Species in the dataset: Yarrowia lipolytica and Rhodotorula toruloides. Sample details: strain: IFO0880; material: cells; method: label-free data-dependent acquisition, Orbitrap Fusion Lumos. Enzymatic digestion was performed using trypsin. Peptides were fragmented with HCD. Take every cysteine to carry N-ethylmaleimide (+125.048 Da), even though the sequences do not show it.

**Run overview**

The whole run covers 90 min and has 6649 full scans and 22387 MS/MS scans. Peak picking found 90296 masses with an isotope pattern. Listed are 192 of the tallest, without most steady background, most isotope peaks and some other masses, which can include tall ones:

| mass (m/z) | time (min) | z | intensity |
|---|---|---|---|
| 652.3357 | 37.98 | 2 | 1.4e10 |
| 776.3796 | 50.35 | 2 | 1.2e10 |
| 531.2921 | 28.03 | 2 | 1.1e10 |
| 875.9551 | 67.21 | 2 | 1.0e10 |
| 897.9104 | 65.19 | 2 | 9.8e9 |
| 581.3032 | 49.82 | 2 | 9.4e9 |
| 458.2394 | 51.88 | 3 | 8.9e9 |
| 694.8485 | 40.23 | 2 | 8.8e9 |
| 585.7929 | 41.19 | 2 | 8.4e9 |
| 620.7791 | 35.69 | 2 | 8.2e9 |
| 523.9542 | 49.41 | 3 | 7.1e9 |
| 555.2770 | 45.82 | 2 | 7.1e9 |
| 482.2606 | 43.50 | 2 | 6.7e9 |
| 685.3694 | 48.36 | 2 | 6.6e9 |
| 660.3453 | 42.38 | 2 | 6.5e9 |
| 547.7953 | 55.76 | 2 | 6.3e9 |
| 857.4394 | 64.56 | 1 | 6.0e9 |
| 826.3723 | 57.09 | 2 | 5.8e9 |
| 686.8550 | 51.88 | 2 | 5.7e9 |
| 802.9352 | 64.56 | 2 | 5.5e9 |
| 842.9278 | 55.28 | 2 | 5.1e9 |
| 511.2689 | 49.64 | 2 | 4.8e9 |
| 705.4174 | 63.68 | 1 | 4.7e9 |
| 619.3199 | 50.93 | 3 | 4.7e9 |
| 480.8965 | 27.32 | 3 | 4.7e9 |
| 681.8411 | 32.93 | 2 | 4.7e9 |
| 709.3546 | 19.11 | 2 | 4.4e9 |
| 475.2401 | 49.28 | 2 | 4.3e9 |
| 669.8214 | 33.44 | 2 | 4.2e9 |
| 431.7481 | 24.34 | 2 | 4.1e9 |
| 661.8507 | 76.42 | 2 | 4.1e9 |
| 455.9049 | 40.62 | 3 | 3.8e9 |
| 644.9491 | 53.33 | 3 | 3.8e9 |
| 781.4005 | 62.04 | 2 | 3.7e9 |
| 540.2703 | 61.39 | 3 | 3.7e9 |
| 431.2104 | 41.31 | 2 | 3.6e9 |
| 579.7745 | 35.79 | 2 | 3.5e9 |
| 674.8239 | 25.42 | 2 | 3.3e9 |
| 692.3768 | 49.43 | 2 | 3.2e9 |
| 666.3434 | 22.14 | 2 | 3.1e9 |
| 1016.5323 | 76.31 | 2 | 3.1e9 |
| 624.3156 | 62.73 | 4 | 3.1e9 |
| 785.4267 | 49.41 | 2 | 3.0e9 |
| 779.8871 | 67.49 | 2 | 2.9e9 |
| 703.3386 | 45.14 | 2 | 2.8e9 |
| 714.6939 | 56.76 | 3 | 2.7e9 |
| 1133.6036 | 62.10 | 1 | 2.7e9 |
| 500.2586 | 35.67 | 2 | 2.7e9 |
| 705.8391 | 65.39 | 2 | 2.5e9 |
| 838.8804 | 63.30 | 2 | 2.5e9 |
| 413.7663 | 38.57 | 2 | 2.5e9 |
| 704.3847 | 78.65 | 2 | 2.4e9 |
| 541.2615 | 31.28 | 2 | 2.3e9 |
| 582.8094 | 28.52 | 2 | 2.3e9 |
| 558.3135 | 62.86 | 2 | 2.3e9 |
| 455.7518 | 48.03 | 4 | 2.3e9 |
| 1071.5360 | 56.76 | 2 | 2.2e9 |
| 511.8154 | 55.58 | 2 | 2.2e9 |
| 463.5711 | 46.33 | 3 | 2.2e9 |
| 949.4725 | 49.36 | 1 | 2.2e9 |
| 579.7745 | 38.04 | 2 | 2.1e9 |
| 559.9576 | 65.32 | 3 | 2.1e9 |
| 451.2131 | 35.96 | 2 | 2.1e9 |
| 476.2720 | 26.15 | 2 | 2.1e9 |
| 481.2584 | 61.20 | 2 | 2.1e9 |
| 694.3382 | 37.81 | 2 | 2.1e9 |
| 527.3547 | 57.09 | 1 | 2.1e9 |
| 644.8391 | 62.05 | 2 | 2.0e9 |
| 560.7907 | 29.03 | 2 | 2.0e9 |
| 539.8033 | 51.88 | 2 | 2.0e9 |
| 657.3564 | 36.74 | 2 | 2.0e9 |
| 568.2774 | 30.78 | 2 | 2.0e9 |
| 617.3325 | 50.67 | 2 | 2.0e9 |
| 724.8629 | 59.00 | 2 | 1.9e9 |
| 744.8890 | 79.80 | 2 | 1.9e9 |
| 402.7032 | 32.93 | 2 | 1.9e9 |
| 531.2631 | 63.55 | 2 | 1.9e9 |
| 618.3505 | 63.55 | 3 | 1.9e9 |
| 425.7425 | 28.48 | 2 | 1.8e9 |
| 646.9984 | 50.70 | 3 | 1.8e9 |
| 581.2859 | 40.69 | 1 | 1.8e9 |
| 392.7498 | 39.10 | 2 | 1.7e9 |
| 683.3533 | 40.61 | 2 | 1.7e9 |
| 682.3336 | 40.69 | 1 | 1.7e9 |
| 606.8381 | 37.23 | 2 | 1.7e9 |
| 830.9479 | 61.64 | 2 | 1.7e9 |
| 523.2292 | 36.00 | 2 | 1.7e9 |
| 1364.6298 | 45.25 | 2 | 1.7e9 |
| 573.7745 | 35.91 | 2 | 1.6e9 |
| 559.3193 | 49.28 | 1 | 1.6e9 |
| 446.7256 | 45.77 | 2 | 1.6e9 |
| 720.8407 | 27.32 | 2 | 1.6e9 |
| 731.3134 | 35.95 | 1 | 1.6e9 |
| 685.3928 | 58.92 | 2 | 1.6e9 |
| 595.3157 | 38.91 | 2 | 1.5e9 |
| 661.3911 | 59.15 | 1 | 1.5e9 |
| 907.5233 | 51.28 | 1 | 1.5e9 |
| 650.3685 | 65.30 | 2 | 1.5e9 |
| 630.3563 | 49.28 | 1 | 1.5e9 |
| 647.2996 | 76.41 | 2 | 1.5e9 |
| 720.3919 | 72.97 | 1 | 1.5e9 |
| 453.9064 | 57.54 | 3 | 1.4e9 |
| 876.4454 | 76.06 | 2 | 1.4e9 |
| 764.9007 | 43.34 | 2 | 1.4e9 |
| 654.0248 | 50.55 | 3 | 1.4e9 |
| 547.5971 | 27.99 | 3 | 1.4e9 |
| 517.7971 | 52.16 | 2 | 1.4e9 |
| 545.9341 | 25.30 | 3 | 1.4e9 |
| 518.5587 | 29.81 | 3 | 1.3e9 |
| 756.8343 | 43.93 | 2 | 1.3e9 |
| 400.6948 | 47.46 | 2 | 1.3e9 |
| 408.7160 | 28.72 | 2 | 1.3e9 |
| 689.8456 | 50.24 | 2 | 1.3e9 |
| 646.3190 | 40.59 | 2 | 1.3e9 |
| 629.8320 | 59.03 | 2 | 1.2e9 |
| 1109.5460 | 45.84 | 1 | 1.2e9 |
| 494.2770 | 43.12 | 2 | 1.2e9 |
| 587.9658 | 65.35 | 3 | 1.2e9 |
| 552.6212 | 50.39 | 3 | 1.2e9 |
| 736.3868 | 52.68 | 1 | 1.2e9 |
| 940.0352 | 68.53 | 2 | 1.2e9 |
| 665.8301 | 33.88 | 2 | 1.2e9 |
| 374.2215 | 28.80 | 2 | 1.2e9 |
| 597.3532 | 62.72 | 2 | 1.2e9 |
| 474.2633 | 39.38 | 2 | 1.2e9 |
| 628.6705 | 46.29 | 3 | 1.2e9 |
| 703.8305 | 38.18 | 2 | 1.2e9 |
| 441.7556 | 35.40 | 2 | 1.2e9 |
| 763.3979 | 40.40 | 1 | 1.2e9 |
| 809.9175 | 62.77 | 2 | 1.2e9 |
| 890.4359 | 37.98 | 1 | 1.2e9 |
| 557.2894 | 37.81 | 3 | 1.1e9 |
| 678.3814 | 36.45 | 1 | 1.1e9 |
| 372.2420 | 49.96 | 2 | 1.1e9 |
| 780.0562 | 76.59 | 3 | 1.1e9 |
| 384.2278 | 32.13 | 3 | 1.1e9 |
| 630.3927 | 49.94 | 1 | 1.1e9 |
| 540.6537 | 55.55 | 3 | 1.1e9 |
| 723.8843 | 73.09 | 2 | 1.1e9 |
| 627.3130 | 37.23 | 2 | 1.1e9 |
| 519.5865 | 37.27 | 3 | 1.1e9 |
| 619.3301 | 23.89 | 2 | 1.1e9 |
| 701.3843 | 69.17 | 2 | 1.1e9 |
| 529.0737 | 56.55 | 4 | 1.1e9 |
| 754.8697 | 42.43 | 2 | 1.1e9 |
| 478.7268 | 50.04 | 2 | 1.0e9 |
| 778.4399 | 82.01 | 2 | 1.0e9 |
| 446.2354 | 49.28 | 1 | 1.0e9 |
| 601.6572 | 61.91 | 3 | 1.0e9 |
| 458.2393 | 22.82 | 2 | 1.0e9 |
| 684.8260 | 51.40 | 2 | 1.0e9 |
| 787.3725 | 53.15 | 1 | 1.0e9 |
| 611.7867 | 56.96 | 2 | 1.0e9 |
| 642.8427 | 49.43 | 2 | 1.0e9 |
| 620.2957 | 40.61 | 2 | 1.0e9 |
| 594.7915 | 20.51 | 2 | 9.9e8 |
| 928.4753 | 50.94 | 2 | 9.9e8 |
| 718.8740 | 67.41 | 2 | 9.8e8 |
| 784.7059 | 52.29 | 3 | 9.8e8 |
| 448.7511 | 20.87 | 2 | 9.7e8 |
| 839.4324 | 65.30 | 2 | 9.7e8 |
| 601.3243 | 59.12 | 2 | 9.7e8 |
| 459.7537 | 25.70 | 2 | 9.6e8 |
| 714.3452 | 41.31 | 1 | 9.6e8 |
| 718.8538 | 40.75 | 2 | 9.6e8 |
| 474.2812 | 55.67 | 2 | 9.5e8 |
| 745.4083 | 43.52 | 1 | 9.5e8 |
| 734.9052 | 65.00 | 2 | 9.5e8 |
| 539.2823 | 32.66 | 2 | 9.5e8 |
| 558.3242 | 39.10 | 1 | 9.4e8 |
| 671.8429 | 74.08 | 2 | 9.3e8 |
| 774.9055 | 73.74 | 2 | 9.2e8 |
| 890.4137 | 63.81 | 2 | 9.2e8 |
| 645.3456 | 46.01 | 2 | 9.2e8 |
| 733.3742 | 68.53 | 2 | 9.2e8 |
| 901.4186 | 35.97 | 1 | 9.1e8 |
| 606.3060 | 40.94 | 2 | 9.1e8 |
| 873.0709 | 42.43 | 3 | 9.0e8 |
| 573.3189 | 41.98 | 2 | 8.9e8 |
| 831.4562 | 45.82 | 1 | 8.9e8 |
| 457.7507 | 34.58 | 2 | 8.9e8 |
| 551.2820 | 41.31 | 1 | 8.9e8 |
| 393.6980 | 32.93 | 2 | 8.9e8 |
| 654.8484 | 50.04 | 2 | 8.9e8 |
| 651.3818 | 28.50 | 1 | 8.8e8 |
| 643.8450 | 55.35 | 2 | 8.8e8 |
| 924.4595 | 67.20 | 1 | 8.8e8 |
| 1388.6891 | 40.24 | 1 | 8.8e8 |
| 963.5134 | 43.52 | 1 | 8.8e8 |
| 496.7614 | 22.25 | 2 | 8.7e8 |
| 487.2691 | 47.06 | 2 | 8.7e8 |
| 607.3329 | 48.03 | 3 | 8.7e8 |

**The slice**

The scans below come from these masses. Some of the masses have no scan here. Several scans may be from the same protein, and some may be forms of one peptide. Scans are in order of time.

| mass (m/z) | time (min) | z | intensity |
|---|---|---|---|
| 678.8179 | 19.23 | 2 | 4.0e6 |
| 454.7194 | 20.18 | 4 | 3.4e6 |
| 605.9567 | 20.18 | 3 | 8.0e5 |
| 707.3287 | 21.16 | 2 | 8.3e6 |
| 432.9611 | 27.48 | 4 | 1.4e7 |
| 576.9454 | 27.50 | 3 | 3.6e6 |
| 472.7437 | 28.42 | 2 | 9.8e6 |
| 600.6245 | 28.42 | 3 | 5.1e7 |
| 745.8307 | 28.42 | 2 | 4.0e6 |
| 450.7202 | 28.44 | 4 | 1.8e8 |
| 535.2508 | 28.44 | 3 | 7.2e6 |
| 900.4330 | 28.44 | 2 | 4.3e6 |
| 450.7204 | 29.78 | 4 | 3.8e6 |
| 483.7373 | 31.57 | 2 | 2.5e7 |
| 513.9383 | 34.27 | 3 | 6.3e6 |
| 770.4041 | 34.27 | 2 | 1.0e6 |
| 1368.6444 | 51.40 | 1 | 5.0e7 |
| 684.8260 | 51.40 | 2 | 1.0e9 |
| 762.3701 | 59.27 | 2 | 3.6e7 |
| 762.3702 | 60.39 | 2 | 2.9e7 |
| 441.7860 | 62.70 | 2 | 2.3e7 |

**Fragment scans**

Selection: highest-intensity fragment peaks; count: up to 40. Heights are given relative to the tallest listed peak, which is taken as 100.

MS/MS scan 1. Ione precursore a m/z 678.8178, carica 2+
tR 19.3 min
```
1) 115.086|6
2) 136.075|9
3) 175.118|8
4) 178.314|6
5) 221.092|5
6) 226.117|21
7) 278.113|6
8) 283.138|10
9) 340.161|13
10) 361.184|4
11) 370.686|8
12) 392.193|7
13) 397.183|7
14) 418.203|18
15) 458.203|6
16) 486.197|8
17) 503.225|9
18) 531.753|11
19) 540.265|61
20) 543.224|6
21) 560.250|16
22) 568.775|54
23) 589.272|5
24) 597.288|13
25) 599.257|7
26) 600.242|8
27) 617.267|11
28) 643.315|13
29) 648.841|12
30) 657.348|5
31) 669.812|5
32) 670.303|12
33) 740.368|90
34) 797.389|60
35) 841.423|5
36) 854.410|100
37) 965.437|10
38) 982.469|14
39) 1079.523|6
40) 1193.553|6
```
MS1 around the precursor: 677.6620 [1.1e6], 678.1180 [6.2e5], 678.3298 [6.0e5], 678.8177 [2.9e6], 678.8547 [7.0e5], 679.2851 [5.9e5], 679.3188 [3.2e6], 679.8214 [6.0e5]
Assigned peaks:
y9+	854.410
y7+	740.368
y11++	540.265
y8+	797.389
y12++	568.775
internal PQ	226.117
y4+	418.203
b6+	560.250
y10+	982.469
y13++	597.288
internal GGPQ	340.161
y6+	643.315
precursor-NH3++	670.303
b7+	617.267
y11-NH3++	531.753
y10-NH3+	965.437
internal GPQ	283.138
b5+	503.225
immonium Y	136.075
y1+	175.118
b5-NH3+	486.197
y7++	370.686
b7-NH3+	600.242
b7-H2O+	599.257
b6-NH3+	543.224
y13+	1193.553
y11+	1079.523
b3+	278.113
b2+	221.092
precursor-H2O++	669.812
a7+	589.272
y3+	361.184
Candidates, best first: {"YGGPQGGPPQGGER": 0.99}
From: Cysteine-rich transmembrane CYSTM domain-containing protein (Rt10032_c22g6607, A0A511KQE8)

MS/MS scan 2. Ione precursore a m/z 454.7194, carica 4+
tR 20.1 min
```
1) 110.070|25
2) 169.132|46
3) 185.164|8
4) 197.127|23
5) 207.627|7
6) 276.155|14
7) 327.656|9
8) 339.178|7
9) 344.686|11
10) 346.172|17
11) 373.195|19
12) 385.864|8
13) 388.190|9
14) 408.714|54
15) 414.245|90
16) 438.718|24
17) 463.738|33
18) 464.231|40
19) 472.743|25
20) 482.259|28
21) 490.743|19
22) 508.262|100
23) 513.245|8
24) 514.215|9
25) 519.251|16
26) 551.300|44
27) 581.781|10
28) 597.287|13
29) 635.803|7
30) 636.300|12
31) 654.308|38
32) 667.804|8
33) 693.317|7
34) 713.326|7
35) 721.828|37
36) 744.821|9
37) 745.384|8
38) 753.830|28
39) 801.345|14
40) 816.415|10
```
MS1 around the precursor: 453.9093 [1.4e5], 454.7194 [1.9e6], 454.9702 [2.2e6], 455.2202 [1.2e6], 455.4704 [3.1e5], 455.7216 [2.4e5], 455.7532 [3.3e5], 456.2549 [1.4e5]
Assigned peaks:
y10++	508.262
y4+	414.245
y8++	408.714
a2+	169.132
y5+	551.300
y9-NH3++	464.231
b7+	654.308
y15-CH4SO++	721.828
b5+	482.259
y15++	753.830
immonium H	110.070
y9++	472.743
precursor-CH4SO++++	438.718
b2+	197.127
y7++	373.195
b8+	801.345
y5++	276.155
b6+	597.287
b7-H2O+	636.300
y6++	344.686
y8+	816.415
y11++	581.781
y11+++	388.190
y15-H2O++	744.821
y7+	745.384
y13++	667.804
y10+++	339.178
y13-CH4SO++	635.803
y4++	207.627
Candidates, best first: {"PVIGDDGM[Oxidation]AQAGHHPARA": 0.99}
From: NADH-ubiquinone oxidoreductase 78 kDa subunit, mitochondrial (FGENESH: predicted gene_3.235, A0A0K3CAL9)

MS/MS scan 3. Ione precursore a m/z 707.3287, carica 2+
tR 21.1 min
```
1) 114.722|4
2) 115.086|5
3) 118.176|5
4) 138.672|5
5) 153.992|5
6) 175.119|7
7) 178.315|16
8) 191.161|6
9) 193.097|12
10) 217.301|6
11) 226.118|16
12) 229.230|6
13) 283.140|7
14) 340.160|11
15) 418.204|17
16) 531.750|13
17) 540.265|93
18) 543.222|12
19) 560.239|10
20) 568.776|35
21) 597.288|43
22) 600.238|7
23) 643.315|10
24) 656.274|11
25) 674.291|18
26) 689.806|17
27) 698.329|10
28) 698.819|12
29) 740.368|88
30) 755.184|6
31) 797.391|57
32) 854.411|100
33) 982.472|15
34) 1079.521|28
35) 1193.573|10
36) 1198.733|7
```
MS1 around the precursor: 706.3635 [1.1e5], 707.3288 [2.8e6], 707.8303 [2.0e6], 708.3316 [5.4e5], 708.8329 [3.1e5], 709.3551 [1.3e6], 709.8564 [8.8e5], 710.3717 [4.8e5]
Compared with scan 1, the neutral mass is about 57.02 Da heavier. Shared peaks include scan 1's y8+, y9+, y10+, y11+, y11++, y12++, y13+ and y13++. Shifted by that mass: that scan's b7+ to 674.291 (b8+ here).
Assigned peaks:
y9+	854.411
y11++	540.265
y7+	740.368
y8+	797.391
y13++	597.288
y12++	568.776
y11+	1079.521
b8+	674.291
y4+	418.204
internal PQ	226.118
y10+	982.472
y11-NH3++	531.750
a2+	193.097
precursor-NH3++	698.819
b6-NH3+	543.222
b8-H2O+	656.274
internal GGPQ	340.160
y13+	1193.573
precursor-H2O++	698.329
y6+	643.315
b7-NH3+	600.238
internal GPQ	283.140
y1+	175.119
Candidates, best first: {"GYGGPQGGPPQGGER": 0.99}
From: Cysteine-rich transmembrane CYSTM domain-containing protein (Rt10032_c22g6607, A0A511KQE8)

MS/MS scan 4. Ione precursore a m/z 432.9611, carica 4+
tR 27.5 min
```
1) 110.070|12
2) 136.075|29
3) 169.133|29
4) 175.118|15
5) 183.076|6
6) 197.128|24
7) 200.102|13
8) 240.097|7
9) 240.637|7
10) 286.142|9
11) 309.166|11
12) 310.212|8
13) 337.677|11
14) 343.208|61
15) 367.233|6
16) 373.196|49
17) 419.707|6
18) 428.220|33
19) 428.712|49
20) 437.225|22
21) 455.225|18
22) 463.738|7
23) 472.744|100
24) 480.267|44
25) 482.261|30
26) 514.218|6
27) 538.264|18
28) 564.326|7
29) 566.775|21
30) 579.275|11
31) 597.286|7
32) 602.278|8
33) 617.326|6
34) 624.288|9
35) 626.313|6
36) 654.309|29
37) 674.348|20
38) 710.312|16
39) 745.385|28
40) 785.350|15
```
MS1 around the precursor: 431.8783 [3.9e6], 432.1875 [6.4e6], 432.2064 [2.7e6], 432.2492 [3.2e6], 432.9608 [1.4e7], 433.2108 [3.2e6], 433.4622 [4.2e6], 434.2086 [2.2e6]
Relative to scan 2, the neutral mass is about 87.03 Da lighter. Shared peaks include that scan's b2+, b5+, b6+ and b7+. Shifted by that mass, divided by the ion's charge: that scan's y11++ to 538.264 (y10++ here), y13++ to 624.288 (y12++ here), y15++ to 710.312 (y14++ here).
Assigned peaks:
y9++	472.744
y3+	343.208
y7++	373.196
y4+	480.267
b5+	482.261
b7+	654.309
a2+	169.133
y7+	745.385
b2+	197.128
y8++	437.225
y11++	566.775
y6+	674.348
y10++	538.264
y14++	710.312
y1+	175.118
b8+	785.350
internal AQ	200.102
immonium H	110.070
y6++	337.677
b6-H2O+	579.275
y5++	309.166
y12++	624.288
b3+	310.212
y4++	240.637
b6+	597.286
a7+	626.313
y5+	617.326
b4+	367.233
Candidates, best first: {"PVIGDDGMAQAGHHPAR": 0.99}
From: NADH-ubiquinone oxidoreductase 78 kDa subunit, mitochondrial (FGENESH: predicted gene_3.235, A0A0K3CAL9)

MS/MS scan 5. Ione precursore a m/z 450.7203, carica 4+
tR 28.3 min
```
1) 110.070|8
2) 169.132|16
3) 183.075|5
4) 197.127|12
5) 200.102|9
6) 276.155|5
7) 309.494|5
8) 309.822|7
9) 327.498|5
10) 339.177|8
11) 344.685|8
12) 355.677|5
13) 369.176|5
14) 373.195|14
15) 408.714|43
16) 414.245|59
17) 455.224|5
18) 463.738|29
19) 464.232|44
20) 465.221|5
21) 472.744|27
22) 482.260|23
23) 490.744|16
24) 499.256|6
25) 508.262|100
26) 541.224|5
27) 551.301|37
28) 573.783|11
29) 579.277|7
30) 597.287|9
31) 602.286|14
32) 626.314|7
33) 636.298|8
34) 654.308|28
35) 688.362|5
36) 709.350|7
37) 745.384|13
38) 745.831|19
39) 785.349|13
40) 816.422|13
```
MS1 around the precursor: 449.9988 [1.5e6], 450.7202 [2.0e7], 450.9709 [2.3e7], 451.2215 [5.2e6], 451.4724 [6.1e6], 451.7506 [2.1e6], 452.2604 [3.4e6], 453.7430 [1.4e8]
Against scan 2, this peptide measures about 16.00 Da lighter. Recurring here: scan 2's y6++, y7+, y7++, y8+, y8++, y9++, y10++ and y10+++. Moved by the same mass, divided by the ion's charge: that scan's b8+ to 785.349, y11++ to 573.783, y15++ to 745.831.
Assigned peaks:
y10++	508.262
y4+	414.245
y9-NH3++	464.232
y8++	408.714
y5+	551.301
b7+	654.308
y9++	472.744
b5+	482.260
y15++	745.831
a2+	169.132
y7++	373.195
y12++	602.286
y8+	816.422
b8+	785.349
y7+	745.384
b2+	197.127
y11++	573.783
internal AQ	200.102
b6+	597.287
b7-H2O+	636.298
y10+++	339.177
y6++	344.685
immonium H	110.070
a7+	626.314
b6-H2O+	579.277
y5++	276.155
y6+	688.362
Candidates, best first: {"PVIGDDGMAQAGHHPARA": 0.99}
From: NADH-ubiquinone oxidoreductase 78 kDa subunit, mitochondrial (FGENESH: predicted gene_3.235, A0A0K3CAL9)

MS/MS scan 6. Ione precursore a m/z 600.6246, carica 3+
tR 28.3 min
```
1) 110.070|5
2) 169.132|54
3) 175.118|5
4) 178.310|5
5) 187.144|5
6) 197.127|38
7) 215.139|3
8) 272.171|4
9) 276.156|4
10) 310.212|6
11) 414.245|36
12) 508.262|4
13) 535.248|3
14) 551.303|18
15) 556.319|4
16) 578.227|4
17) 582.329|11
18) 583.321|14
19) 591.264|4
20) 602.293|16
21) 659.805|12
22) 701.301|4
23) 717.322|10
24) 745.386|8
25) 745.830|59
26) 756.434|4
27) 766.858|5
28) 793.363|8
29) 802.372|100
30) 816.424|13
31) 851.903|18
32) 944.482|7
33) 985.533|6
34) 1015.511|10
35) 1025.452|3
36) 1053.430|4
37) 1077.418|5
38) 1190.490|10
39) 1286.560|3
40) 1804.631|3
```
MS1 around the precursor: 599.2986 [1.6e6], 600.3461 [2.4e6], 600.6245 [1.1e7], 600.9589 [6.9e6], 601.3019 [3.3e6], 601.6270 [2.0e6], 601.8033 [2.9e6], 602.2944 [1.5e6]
Same neutral mass as scan 5, in a different charge state and at about the same time. The peaks in common include that scan's y4+, y5+, y5++, y7+, y8+, y10++, y12++ and y15++.
Assigned peaks:
y16++	802.372
y15++	745.830
a2+	169.132
b2+	197.127
y4+	414.245
y5+	551.303
y17++	851.903
y12++	602.293
y8+	816.424
y13++	659.805
y14++	717.322
y10+	1015.511
y7+	745.386
y16-H2O++	793.363
y9+	944.482
b3+	310.212
immonium H	110.070
y10++	508.262
y5++	276.156
y16+++	535.248
Candidates, best first: {"PVIGDDGMAQAGHHPARA": 0.99}
From: NADH-ubiquinone oxidoreductase 78 kDa subunit, mitochondrial (FGENESH: predicted gene_3.235, A0A0K3CAL9)

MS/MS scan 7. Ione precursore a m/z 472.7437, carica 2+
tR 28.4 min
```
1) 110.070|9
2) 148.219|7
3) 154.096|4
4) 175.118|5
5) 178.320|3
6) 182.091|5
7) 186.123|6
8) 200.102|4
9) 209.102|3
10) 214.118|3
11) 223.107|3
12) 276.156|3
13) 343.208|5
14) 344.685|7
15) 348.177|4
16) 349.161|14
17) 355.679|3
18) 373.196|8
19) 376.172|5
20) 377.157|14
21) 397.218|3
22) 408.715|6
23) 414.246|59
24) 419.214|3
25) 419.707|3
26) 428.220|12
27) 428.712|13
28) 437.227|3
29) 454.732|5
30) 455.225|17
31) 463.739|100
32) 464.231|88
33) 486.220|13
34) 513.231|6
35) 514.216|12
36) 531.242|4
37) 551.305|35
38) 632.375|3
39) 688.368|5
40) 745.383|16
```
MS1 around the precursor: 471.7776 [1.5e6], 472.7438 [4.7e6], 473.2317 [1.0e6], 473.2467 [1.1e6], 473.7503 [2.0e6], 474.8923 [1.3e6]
Against scan 6, the neutral mass is about 855.38 Da lighter. The two peak together, so the shorter may have broken off the longer in the ion source. Shared peaks include that scan's y4+, y5+, y5++ and y7+.
Assigned peaks:
precursor-H2O++	463.739
precursor-NH3++	464.231
y4+	414.246
y5+	551.305
y7+	745.383
b4-NH3+	377.157
b5-NH3+	514.216
b8++	428.220
immonium H	110.070
y7++	373.196
y6++	344.685
y8++	408.715
b5-H2O+	513.231
b4-H2O+	376.172
b2-H2O+	182.091
y6+	688.368
b5+	531.242
b2+	200.102
b8-NH3++	419.707
b8-H2O++	419.214
y4-NH3+	397.218
y5++	276.156
Candidates, best first: {"QAGHHPARA": 0.99}
From: NADH-ubiquinone oxidoreductase 78 kDa subunit, mitochondrial (FGENESH: predicted gene_3.235, A0A0K3CAL9)

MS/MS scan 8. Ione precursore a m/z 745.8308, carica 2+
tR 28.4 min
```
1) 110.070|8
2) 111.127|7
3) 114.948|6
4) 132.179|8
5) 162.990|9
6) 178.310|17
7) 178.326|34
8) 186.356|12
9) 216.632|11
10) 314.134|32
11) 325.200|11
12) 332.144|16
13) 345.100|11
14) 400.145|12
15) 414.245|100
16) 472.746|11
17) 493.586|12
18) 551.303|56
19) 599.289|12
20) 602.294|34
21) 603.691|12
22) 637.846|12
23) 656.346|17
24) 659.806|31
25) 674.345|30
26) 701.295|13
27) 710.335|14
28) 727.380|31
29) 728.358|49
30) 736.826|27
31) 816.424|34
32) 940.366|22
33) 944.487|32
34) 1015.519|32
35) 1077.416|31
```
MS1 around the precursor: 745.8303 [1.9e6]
Relative to scan 6, this peptide measures about 309.20 Da lighter. The two peak together, so the shorter may have broken off the longer in the ion source. Recurring here: that scan's y4+, y5+, y8+, y9+, y10+, y12++ and y13++.
Assigned peaks:
y4+	414.245
y5+	551.303
y7-NH3+	728.358
y8+	816.424
y12++	602.294
y10+	1015.519
y9+	944.487
y13++	659.806
b11+	1077.416
precursor-H2O++	736.826
b10+	940.366
internal GHH	332.144
b14++	701.295
y9++	472.746
b4+	345.100
internal PAR	325.200
immonium H	110.070
Candidates, best first: {"GDDGMAQAGHHPARA": 0.99}
From: NADH-ubiquinone oxidoreductase 78 kDa subunit, mitochondrial (FGENESH: predicted gene_3.235, A0A0K3CAL9)

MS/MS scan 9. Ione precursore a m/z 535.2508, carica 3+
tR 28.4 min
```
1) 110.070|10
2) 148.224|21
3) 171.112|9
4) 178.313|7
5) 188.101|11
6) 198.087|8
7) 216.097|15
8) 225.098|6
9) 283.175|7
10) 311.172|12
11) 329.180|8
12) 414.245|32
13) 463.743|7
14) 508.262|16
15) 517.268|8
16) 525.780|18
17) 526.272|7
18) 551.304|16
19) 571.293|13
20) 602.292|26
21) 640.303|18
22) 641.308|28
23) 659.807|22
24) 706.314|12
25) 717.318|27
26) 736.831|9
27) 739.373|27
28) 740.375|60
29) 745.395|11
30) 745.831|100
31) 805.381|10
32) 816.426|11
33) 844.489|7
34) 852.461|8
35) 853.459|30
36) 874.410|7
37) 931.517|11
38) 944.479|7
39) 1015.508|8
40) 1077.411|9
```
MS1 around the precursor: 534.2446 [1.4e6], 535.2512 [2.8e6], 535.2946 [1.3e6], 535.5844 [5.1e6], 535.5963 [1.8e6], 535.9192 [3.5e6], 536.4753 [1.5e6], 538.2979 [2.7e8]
Against scan 8, this peptide measures about 113.08 Da heavier. The two peak together, so the shorter may have broken off the longer in the ion source. Shared peaks include scan 8's y4+, y5+, y8+, y9+, y10+, y12++ and y13++.
Assigned peaks:
y15++	745.831
y4+	414.245
y14++	717.318
y12++	602.292
y13++	659.807
y10++	508.262
y5+	551.304
y8+	816.426
immonium H	110.070
b2+	171.112
y15-H2O++	736.831
y10+	1015.508
y9+	944.479
Candidates, best first: {"IGDDGMAQAGHHPARA": 0.99}
From: NADH-ubiquinone oxidoreductase 78 kDa subunit, mitochondrial (FGENESH: predicted gene_3.235, A0A0K3CAL9)

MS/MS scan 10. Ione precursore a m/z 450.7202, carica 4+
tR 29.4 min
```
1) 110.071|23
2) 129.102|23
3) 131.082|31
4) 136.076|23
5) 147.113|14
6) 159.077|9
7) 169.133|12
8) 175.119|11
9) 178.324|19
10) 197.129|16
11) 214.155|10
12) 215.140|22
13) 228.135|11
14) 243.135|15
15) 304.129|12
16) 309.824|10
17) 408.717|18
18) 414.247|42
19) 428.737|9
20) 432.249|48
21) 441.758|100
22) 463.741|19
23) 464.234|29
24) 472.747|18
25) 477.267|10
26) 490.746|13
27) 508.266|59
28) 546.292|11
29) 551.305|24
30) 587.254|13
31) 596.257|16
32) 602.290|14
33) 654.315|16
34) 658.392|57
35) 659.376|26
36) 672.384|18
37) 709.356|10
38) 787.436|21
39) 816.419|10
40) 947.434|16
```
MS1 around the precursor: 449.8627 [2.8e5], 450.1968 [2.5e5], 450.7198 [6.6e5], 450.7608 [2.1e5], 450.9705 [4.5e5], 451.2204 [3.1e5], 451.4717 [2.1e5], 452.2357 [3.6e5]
The same neutral mass as scan 6, at another charge. Shared peaks include scan 6's b2+, y4+, y5+, y8+, y10++ and y12++.
Assigned peaks:
y10++	508.266
y4+	414.247
y9-NH3++	464.234
y5+	551.305
immonium H	110.071
y8++	408.717
y9++	472.747
b2+	197.129
b7+	654.315
y12++	602.290
a2+	169.133
y8+	816.419
Candidates, best first: {"PVIGDDGMAQAGHHPARA": 0.90}
From: NADH-ubiquinone oxidoreductase 78 kDa subunit, mitochondrial (FGENESH: predicted gene_3.235, A0A0K3CAL9)

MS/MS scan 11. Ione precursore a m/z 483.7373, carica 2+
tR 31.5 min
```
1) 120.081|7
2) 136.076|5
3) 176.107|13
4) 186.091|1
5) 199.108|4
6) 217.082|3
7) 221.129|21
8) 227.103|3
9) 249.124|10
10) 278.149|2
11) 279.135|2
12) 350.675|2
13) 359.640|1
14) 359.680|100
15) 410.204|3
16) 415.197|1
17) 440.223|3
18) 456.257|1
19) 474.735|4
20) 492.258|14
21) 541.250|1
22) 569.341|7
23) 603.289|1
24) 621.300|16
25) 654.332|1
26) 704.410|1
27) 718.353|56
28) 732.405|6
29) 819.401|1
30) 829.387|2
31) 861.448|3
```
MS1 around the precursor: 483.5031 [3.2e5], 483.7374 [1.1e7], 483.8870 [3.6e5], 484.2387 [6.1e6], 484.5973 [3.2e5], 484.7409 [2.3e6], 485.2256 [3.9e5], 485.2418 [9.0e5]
Assigned peaks:
y6++	359.680
y6+	718.353
a2+	221.129
y5+	621.300
y4+	492.258
b2+	249.124
immonium F	120.081
immonium Y	136.076
precursor-H2O++	474.735
internal TP	199.108
y7++	410.204
internal PEGR	440.223
internal PE	227.103
y6-H2O++	350.675
y2+	279.135
y5-H2O+	603.289
y7+	819.401
Candidates, best first: {"FTPEGRPY": 0.99}
From: E3 ubiquitin-protein ligase (Rt10032_c08g3629, A0A511KGY4)

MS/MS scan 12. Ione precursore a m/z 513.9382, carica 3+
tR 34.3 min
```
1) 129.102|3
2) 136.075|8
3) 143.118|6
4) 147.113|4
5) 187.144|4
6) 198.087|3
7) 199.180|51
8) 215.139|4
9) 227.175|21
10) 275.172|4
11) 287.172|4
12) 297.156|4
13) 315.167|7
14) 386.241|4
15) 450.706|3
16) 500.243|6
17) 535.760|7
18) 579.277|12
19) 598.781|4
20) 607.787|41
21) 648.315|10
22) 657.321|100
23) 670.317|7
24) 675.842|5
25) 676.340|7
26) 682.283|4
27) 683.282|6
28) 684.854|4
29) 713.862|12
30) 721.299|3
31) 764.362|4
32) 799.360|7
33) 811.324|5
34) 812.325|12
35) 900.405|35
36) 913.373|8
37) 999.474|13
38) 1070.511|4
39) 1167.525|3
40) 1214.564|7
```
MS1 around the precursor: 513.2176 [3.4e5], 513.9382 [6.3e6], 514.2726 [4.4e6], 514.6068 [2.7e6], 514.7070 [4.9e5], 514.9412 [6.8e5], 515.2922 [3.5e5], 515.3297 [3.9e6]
Assigned peaks:
y13++	657.321
a2+	199.180
y12++	607.787
y8+	900.405
b2+	227.175
y9+	999.474
y11++	579.277
y14++	713.862
y13-H2O++	648.315
internal VGSA	315.167
y6+	670.317
y7+	799.360
y12+	1214.564
y10++	535.760
y9++	500.243
y1+	147.113
y10+	1070.511
y3+	275.172
y12-H2O++	598.781
y8++	450.706
y1-H2O+	129.102
Candidates, best first: {"IIVGSAVTEHEEGAK": 0.99}
From: NADH-ubiquinone oxidoreductase 78 kDa subunit, mitochondrial (FGENESH: predicted gene_3.235, A0A0K3CAL9)

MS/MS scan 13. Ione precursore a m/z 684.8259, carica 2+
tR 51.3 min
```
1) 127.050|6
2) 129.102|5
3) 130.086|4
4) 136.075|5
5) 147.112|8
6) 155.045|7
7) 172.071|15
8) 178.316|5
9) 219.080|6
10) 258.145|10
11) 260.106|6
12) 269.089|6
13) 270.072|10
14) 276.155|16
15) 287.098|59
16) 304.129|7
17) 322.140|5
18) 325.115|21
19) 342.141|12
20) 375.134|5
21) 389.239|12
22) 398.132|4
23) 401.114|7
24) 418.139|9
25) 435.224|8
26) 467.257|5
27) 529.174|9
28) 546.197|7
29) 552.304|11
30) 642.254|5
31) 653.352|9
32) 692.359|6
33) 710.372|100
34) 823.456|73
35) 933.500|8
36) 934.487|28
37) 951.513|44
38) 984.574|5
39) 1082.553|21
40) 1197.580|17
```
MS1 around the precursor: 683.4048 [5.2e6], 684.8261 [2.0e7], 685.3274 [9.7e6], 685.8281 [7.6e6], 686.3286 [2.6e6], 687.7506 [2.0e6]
Assigned peaks:
y6+	710.372
y7+	823.456
b3+	287.098
y8+	951.513
y8-NH3+	934.487
y9+	1082.553
y10+	1197.580
y2+	276.155
b2+	172.071
y3+	389.239
y4+	552.304
b3-NH3+	270.072
y2-H2O+	258.145
y5+	653.352
b4+	418.139
b5-NH3+	529.174
y1+	147.112
internal IGTY	435.224
y8-H2O+	933.500
b4-NH3+	401.114
b2-NH3+	155.045
b5+	546.197
internal GTY-H2O	304.129
b3-H2O+	269.089
y6-H2O+	692.359
internal MQ	260.106
internal GTY	322.140
internal DMQ	375.134
y8-H2O++	467.257
b6-NH3+	642.254
immonium Y	136.075
y1-H2O+	129.102
y1-NH3+	130.086
Candidates, best first: {"GNDMQIGTYIEK": 0.98}
From: NADH-ubiquinone oxidoreductase 78 kDa subunit, mitochondrial (FGENESH: predicted gene_3.235, A0A0K3CAL9)

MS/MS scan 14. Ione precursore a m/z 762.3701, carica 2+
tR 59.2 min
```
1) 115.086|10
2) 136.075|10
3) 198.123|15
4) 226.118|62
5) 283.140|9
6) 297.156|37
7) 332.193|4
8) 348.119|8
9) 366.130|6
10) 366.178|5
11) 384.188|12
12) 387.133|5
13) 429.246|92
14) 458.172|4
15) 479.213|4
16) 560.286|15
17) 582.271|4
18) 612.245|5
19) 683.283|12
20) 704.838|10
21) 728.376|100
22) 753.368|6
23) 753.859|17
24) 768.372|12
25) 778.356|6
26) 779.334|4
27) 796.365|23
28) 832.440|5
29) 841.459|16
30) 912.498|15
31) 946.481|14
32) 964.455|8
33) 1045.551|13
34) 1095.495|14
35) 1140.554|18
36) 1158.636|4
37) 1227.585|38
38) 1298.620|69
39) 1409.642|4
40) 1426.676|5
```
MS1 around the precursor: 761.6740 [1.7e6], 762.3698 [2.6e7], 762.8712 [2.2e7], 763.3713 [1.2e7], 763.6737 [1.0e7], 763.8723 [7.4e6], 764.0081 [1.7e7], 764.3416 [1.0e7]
Assigned peaks:
y7+	728.376
y4+	429.246
y12+	1298.620
b2+	226.118
y11+	1227.585
b3+	297.156
b7+	796.365
y10+	1140.554
precursor-NH3++	753.859
y8+	841.459
a2+	198.123
y9+	912.498
y5+	560.286
b10+	1095.495
b6+	683.283
a7+	768.372
b4+	384.188
y13-H2O++	704.838
internal PGQ	283.140
b9+	964.455
b7-H2O+	778.356
precursor-H2O++	753.368
b5+	612.245
b4-H2O+	366.178
y13+	1426.676
internal ASC	387.133
internal ASCA	458.172
internal PAMPGQ	582.271
b7-NH3+	779.334
y3+	332.193
Candidates, best first: {"PQASCALPAMPGQK": 0.99}
From: NADH-ubiquinone oxidoreductase 78 kDa subunit, mitochondrial (FGENESH: predicted gene_3.235, A0A0K3CAL9)

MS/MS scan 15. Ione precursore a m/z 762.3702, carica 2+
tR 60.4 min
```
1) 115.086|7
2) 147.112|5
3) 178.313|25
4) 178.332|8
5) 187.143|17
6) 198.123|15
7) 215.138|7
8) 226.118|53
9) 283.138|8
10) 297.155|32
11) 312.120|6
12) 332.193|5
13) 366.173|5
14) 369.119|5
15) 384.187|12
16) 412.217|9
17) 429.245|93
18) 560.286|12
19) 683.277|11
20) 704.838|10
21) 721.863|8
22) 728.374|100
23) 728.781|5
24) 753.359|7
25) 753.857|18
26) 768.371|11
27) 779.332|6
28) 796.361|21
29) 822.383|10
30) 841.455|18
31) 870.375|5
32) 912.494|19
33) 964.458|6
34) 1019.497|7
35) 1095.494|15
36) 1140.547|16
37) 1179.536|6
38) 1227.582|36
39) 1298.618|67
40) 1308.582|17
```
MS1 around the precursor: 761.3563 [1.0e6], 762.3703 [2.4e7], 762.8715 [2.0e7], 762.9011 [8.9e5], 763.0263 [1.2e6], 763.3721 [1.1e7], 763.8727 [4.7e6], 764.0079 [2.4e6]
The same precursor as scan 14. Shared peaks include that scan's y4+, y5+, y7+, y8+, y9+, y10+, y11+ and y12+.
Assigned peaks:
y7+	728.374
y4+	429.245
y12+	1298.618
b2+	226.118
y11+	1227.582
b3+	297.155
b7+	796.361
y9+	912.494
y8+	841.455
precursor-NH3++	753.857
y10+	1140.547
a2+	198.123
b10+	1095.494
y5+	560.286
b4+	384.187
a7+	768.371
b6+	683.277
y13-H2O++	704.838
y4-NH3+	412.217
internal PGQ	283.138
precursor-H2O++	753.359
b7-NH3+	779.332
b9+	964.458
b4-H2O+	366.173
y3+	332.193
y1+	147.112
Candidates, best first: {"PQASCALPAMPGQK": 0.99}
From: NADH-ubiquinone oxidoreductase 78 kDa subunit, mitochondrial (FGENESH: predicted gene_3.235, A0A0K3CAL9)

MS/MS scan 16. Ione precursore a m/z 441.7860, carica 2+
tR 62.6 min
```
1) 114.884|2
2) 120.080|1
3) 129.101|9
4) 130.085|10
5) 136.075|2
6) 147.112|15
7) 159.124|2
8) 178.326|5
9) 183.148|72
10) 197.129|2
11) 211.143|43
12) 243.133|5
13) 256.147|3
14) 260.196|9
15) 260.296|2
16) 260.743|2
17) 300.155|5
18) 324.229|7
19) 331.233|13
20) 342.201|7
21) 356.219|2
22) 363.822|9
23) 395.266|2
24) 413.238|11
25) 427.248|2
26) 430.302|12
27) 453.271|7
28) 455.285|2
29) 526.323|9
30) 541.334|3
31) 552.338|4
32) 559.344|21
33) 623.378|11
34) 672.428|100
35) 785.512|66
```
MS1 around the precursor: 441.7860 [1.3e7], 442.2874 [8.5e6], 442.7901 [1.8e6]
Assigned peaks:
y6+	672.428
a2+	183.148
y7+	785.512
b2+	211.143
y5+	559.344
y1+	147.112
y3+	331.233
y4+	430.302
b6+	623.378
internal IEVA	413.238
y1-NH3+	130.085
y1-H2O+	129.101
y2+	260.196
b4+	453.271
b3+	324.229
internal IEV	342.201
internal EVA	300.155
internal IE	243.133
b5+	552.338
y5-H2O+	541.334
internal LIEV	455.285
internal LIE	356.219
Candidates, best first: {"PLIEVALK": 0.99}
From: phosphoglucomutase (alpha-D-glucose-1,6-bisphosphate-dependent) (FGENESH: predicted gene_11.240, A0A0K3CLR6)

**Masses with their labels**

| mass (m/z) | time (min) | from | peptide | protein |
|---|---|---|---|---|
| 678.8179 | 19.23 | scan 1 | YGGPQGGPPQGGER | Cysteine-rich transmembrane CYSTM domain-containing protein (A0A511KQE8) |
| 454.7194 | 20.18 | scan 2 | PVIGDDGM[Oxidation]AQAGHHPARA | NADH-ubiquinone oxidoreductase 78 kDa subunit, mitochondrial (A0A0K3CAL9) |
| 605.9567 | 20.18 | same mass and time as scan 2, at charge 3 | PVIGDDGM[Oxidation]AQAGHHPARA | NADH-ubiquinone oxidoreductase 78 kDa subunit, mitochondrial (A0A0K3CAL9) |
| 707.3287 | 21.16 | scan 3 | GYGGPQGGPPQGGER | Cysteine-rich transmembrane CYSTM domain-containing protein (A0A511KQE8) |
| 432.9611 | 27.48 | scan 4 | PVIGDDGMAQAGHHPAR | NADH-ubiquinone oxidoreductase 78 kDa subunit, mitochondrial (A0A0K3CAL9) |
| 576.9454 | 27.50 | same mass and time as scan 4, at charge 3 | PVIGDDGMAQAGHHPAR | NADH-ubiquinone oxidoreductase 78 kDa subunit, mitochondrial (A0A0K3CAL9) |
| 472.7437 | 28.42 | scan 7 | QAGHHPARA | NADH-ubiquinone oxidoreductase 78 kDa subunit, mitochondrial (A0A0K3CAL9) |
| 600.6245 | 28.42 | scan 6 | PVIGDDGMAQAGHHPARA | NADH-ubiquinone oxidoreductase 78 kDa subunit, mitochondrial (A0A0K3CAL9) |
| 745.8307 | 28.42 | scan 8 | GDDGMAQAGHHPARA | NADH-ubiquinone oxidoreductase 78 kDa subunit, mitochondrial (A0A0K3CAL9) |
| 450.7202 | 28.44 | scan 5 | PVIGDDGMAQAGHHPARA | NADH-ubiquinone oxidoreductase 78 kDa subunit, mitochondrial (A0A0K3CAL9) |
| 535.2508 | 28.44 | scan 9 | IGDDGMAQAGHHPARA | NADH-ubiquinone oxidoreductase 78 kDa subunit, mitochondrial (A0A0K3CAL9) |
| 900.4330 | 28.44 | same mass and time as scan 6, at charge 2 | PVIGDDGMAQAGHHPARA | NADH-ubiquinone oxidoreductase 78 kDa subunit, mitochondrial (A0A0K3CAL9) |
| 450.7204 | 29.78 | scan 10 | PVIGDDGMAQAGHHPARA | NADH-ubiquinone oxidoreductase 78 kDa subunit, mitochondrial (A0A0K3CAL9) |
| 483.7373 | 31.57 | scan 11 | FTPEGRPY | E3 ubiquitin-protein ligase (A0A511KGY4) |
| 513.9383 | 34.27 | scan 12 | IIVGSAVTEHEEGAK | NADH-ubiquinone oxidoreductase 78 kDa subunit, mitochondrial (A0A0K3CAL9) |
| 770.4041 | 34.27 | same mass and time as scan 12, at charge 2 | IIVGSAVTEHEEGAK | NADH-ubiquinone oxidoreductase 78 kDa subunit, mitochondrial (A0A0K3CAL9) |
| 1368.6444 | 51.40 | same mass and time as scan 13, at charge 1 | GNDMQIGTYIEK | NADH-ubiquinone oxidoreductase 78 kDa subunit, mitochondrial (A0A0K3CAL9) |
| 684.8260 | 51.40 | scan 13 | GNDMQIGTYIEK | NADH-ubiquinone oxidoreductase 78 kDa subunit, mitochondrial (A0A0K3CAL9) |
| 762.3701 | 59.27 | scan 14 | PQASCALPAMPGQK | NADH-ubiquinone oxidoreductase 78 kDa subunit, mitochondrial (A0A0K3CAL9) |
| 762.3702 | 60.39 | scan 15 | PQASCALPAMPGQK | NADH-ubiquinone oxidoreductase 78 kDa subunit, mitochondrial (A0A0K3CAL9) |
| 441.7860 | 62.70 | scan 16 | PLIEVALK | phosphoglucomutase (alpha-D-glucose-1,6-bisphosphate-dependent) (A0A0K3CLR6) |

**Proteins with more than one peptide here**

- Scans 1 and 3: 2 peptides of Cysteine-rich transmembrane CYSTM domain-containing protein (Rt10032_c22g6607, A0A511KQE8). These scans cover residues 11-25 of its 115 residues.
- Scans 2, 4, 5, 6, 7, 8, 9, 10, 12, 13, 14 and 15: 8 peptides of NADH-ubiquinone oxidoreductase 78 kDa subunit, mitochondrial (FGENESH: predicted gene_3.235, A0A0K3CAL9). These scans cover residues 117-130, 232-243, 509-523 and 761-778 of its 778 residues.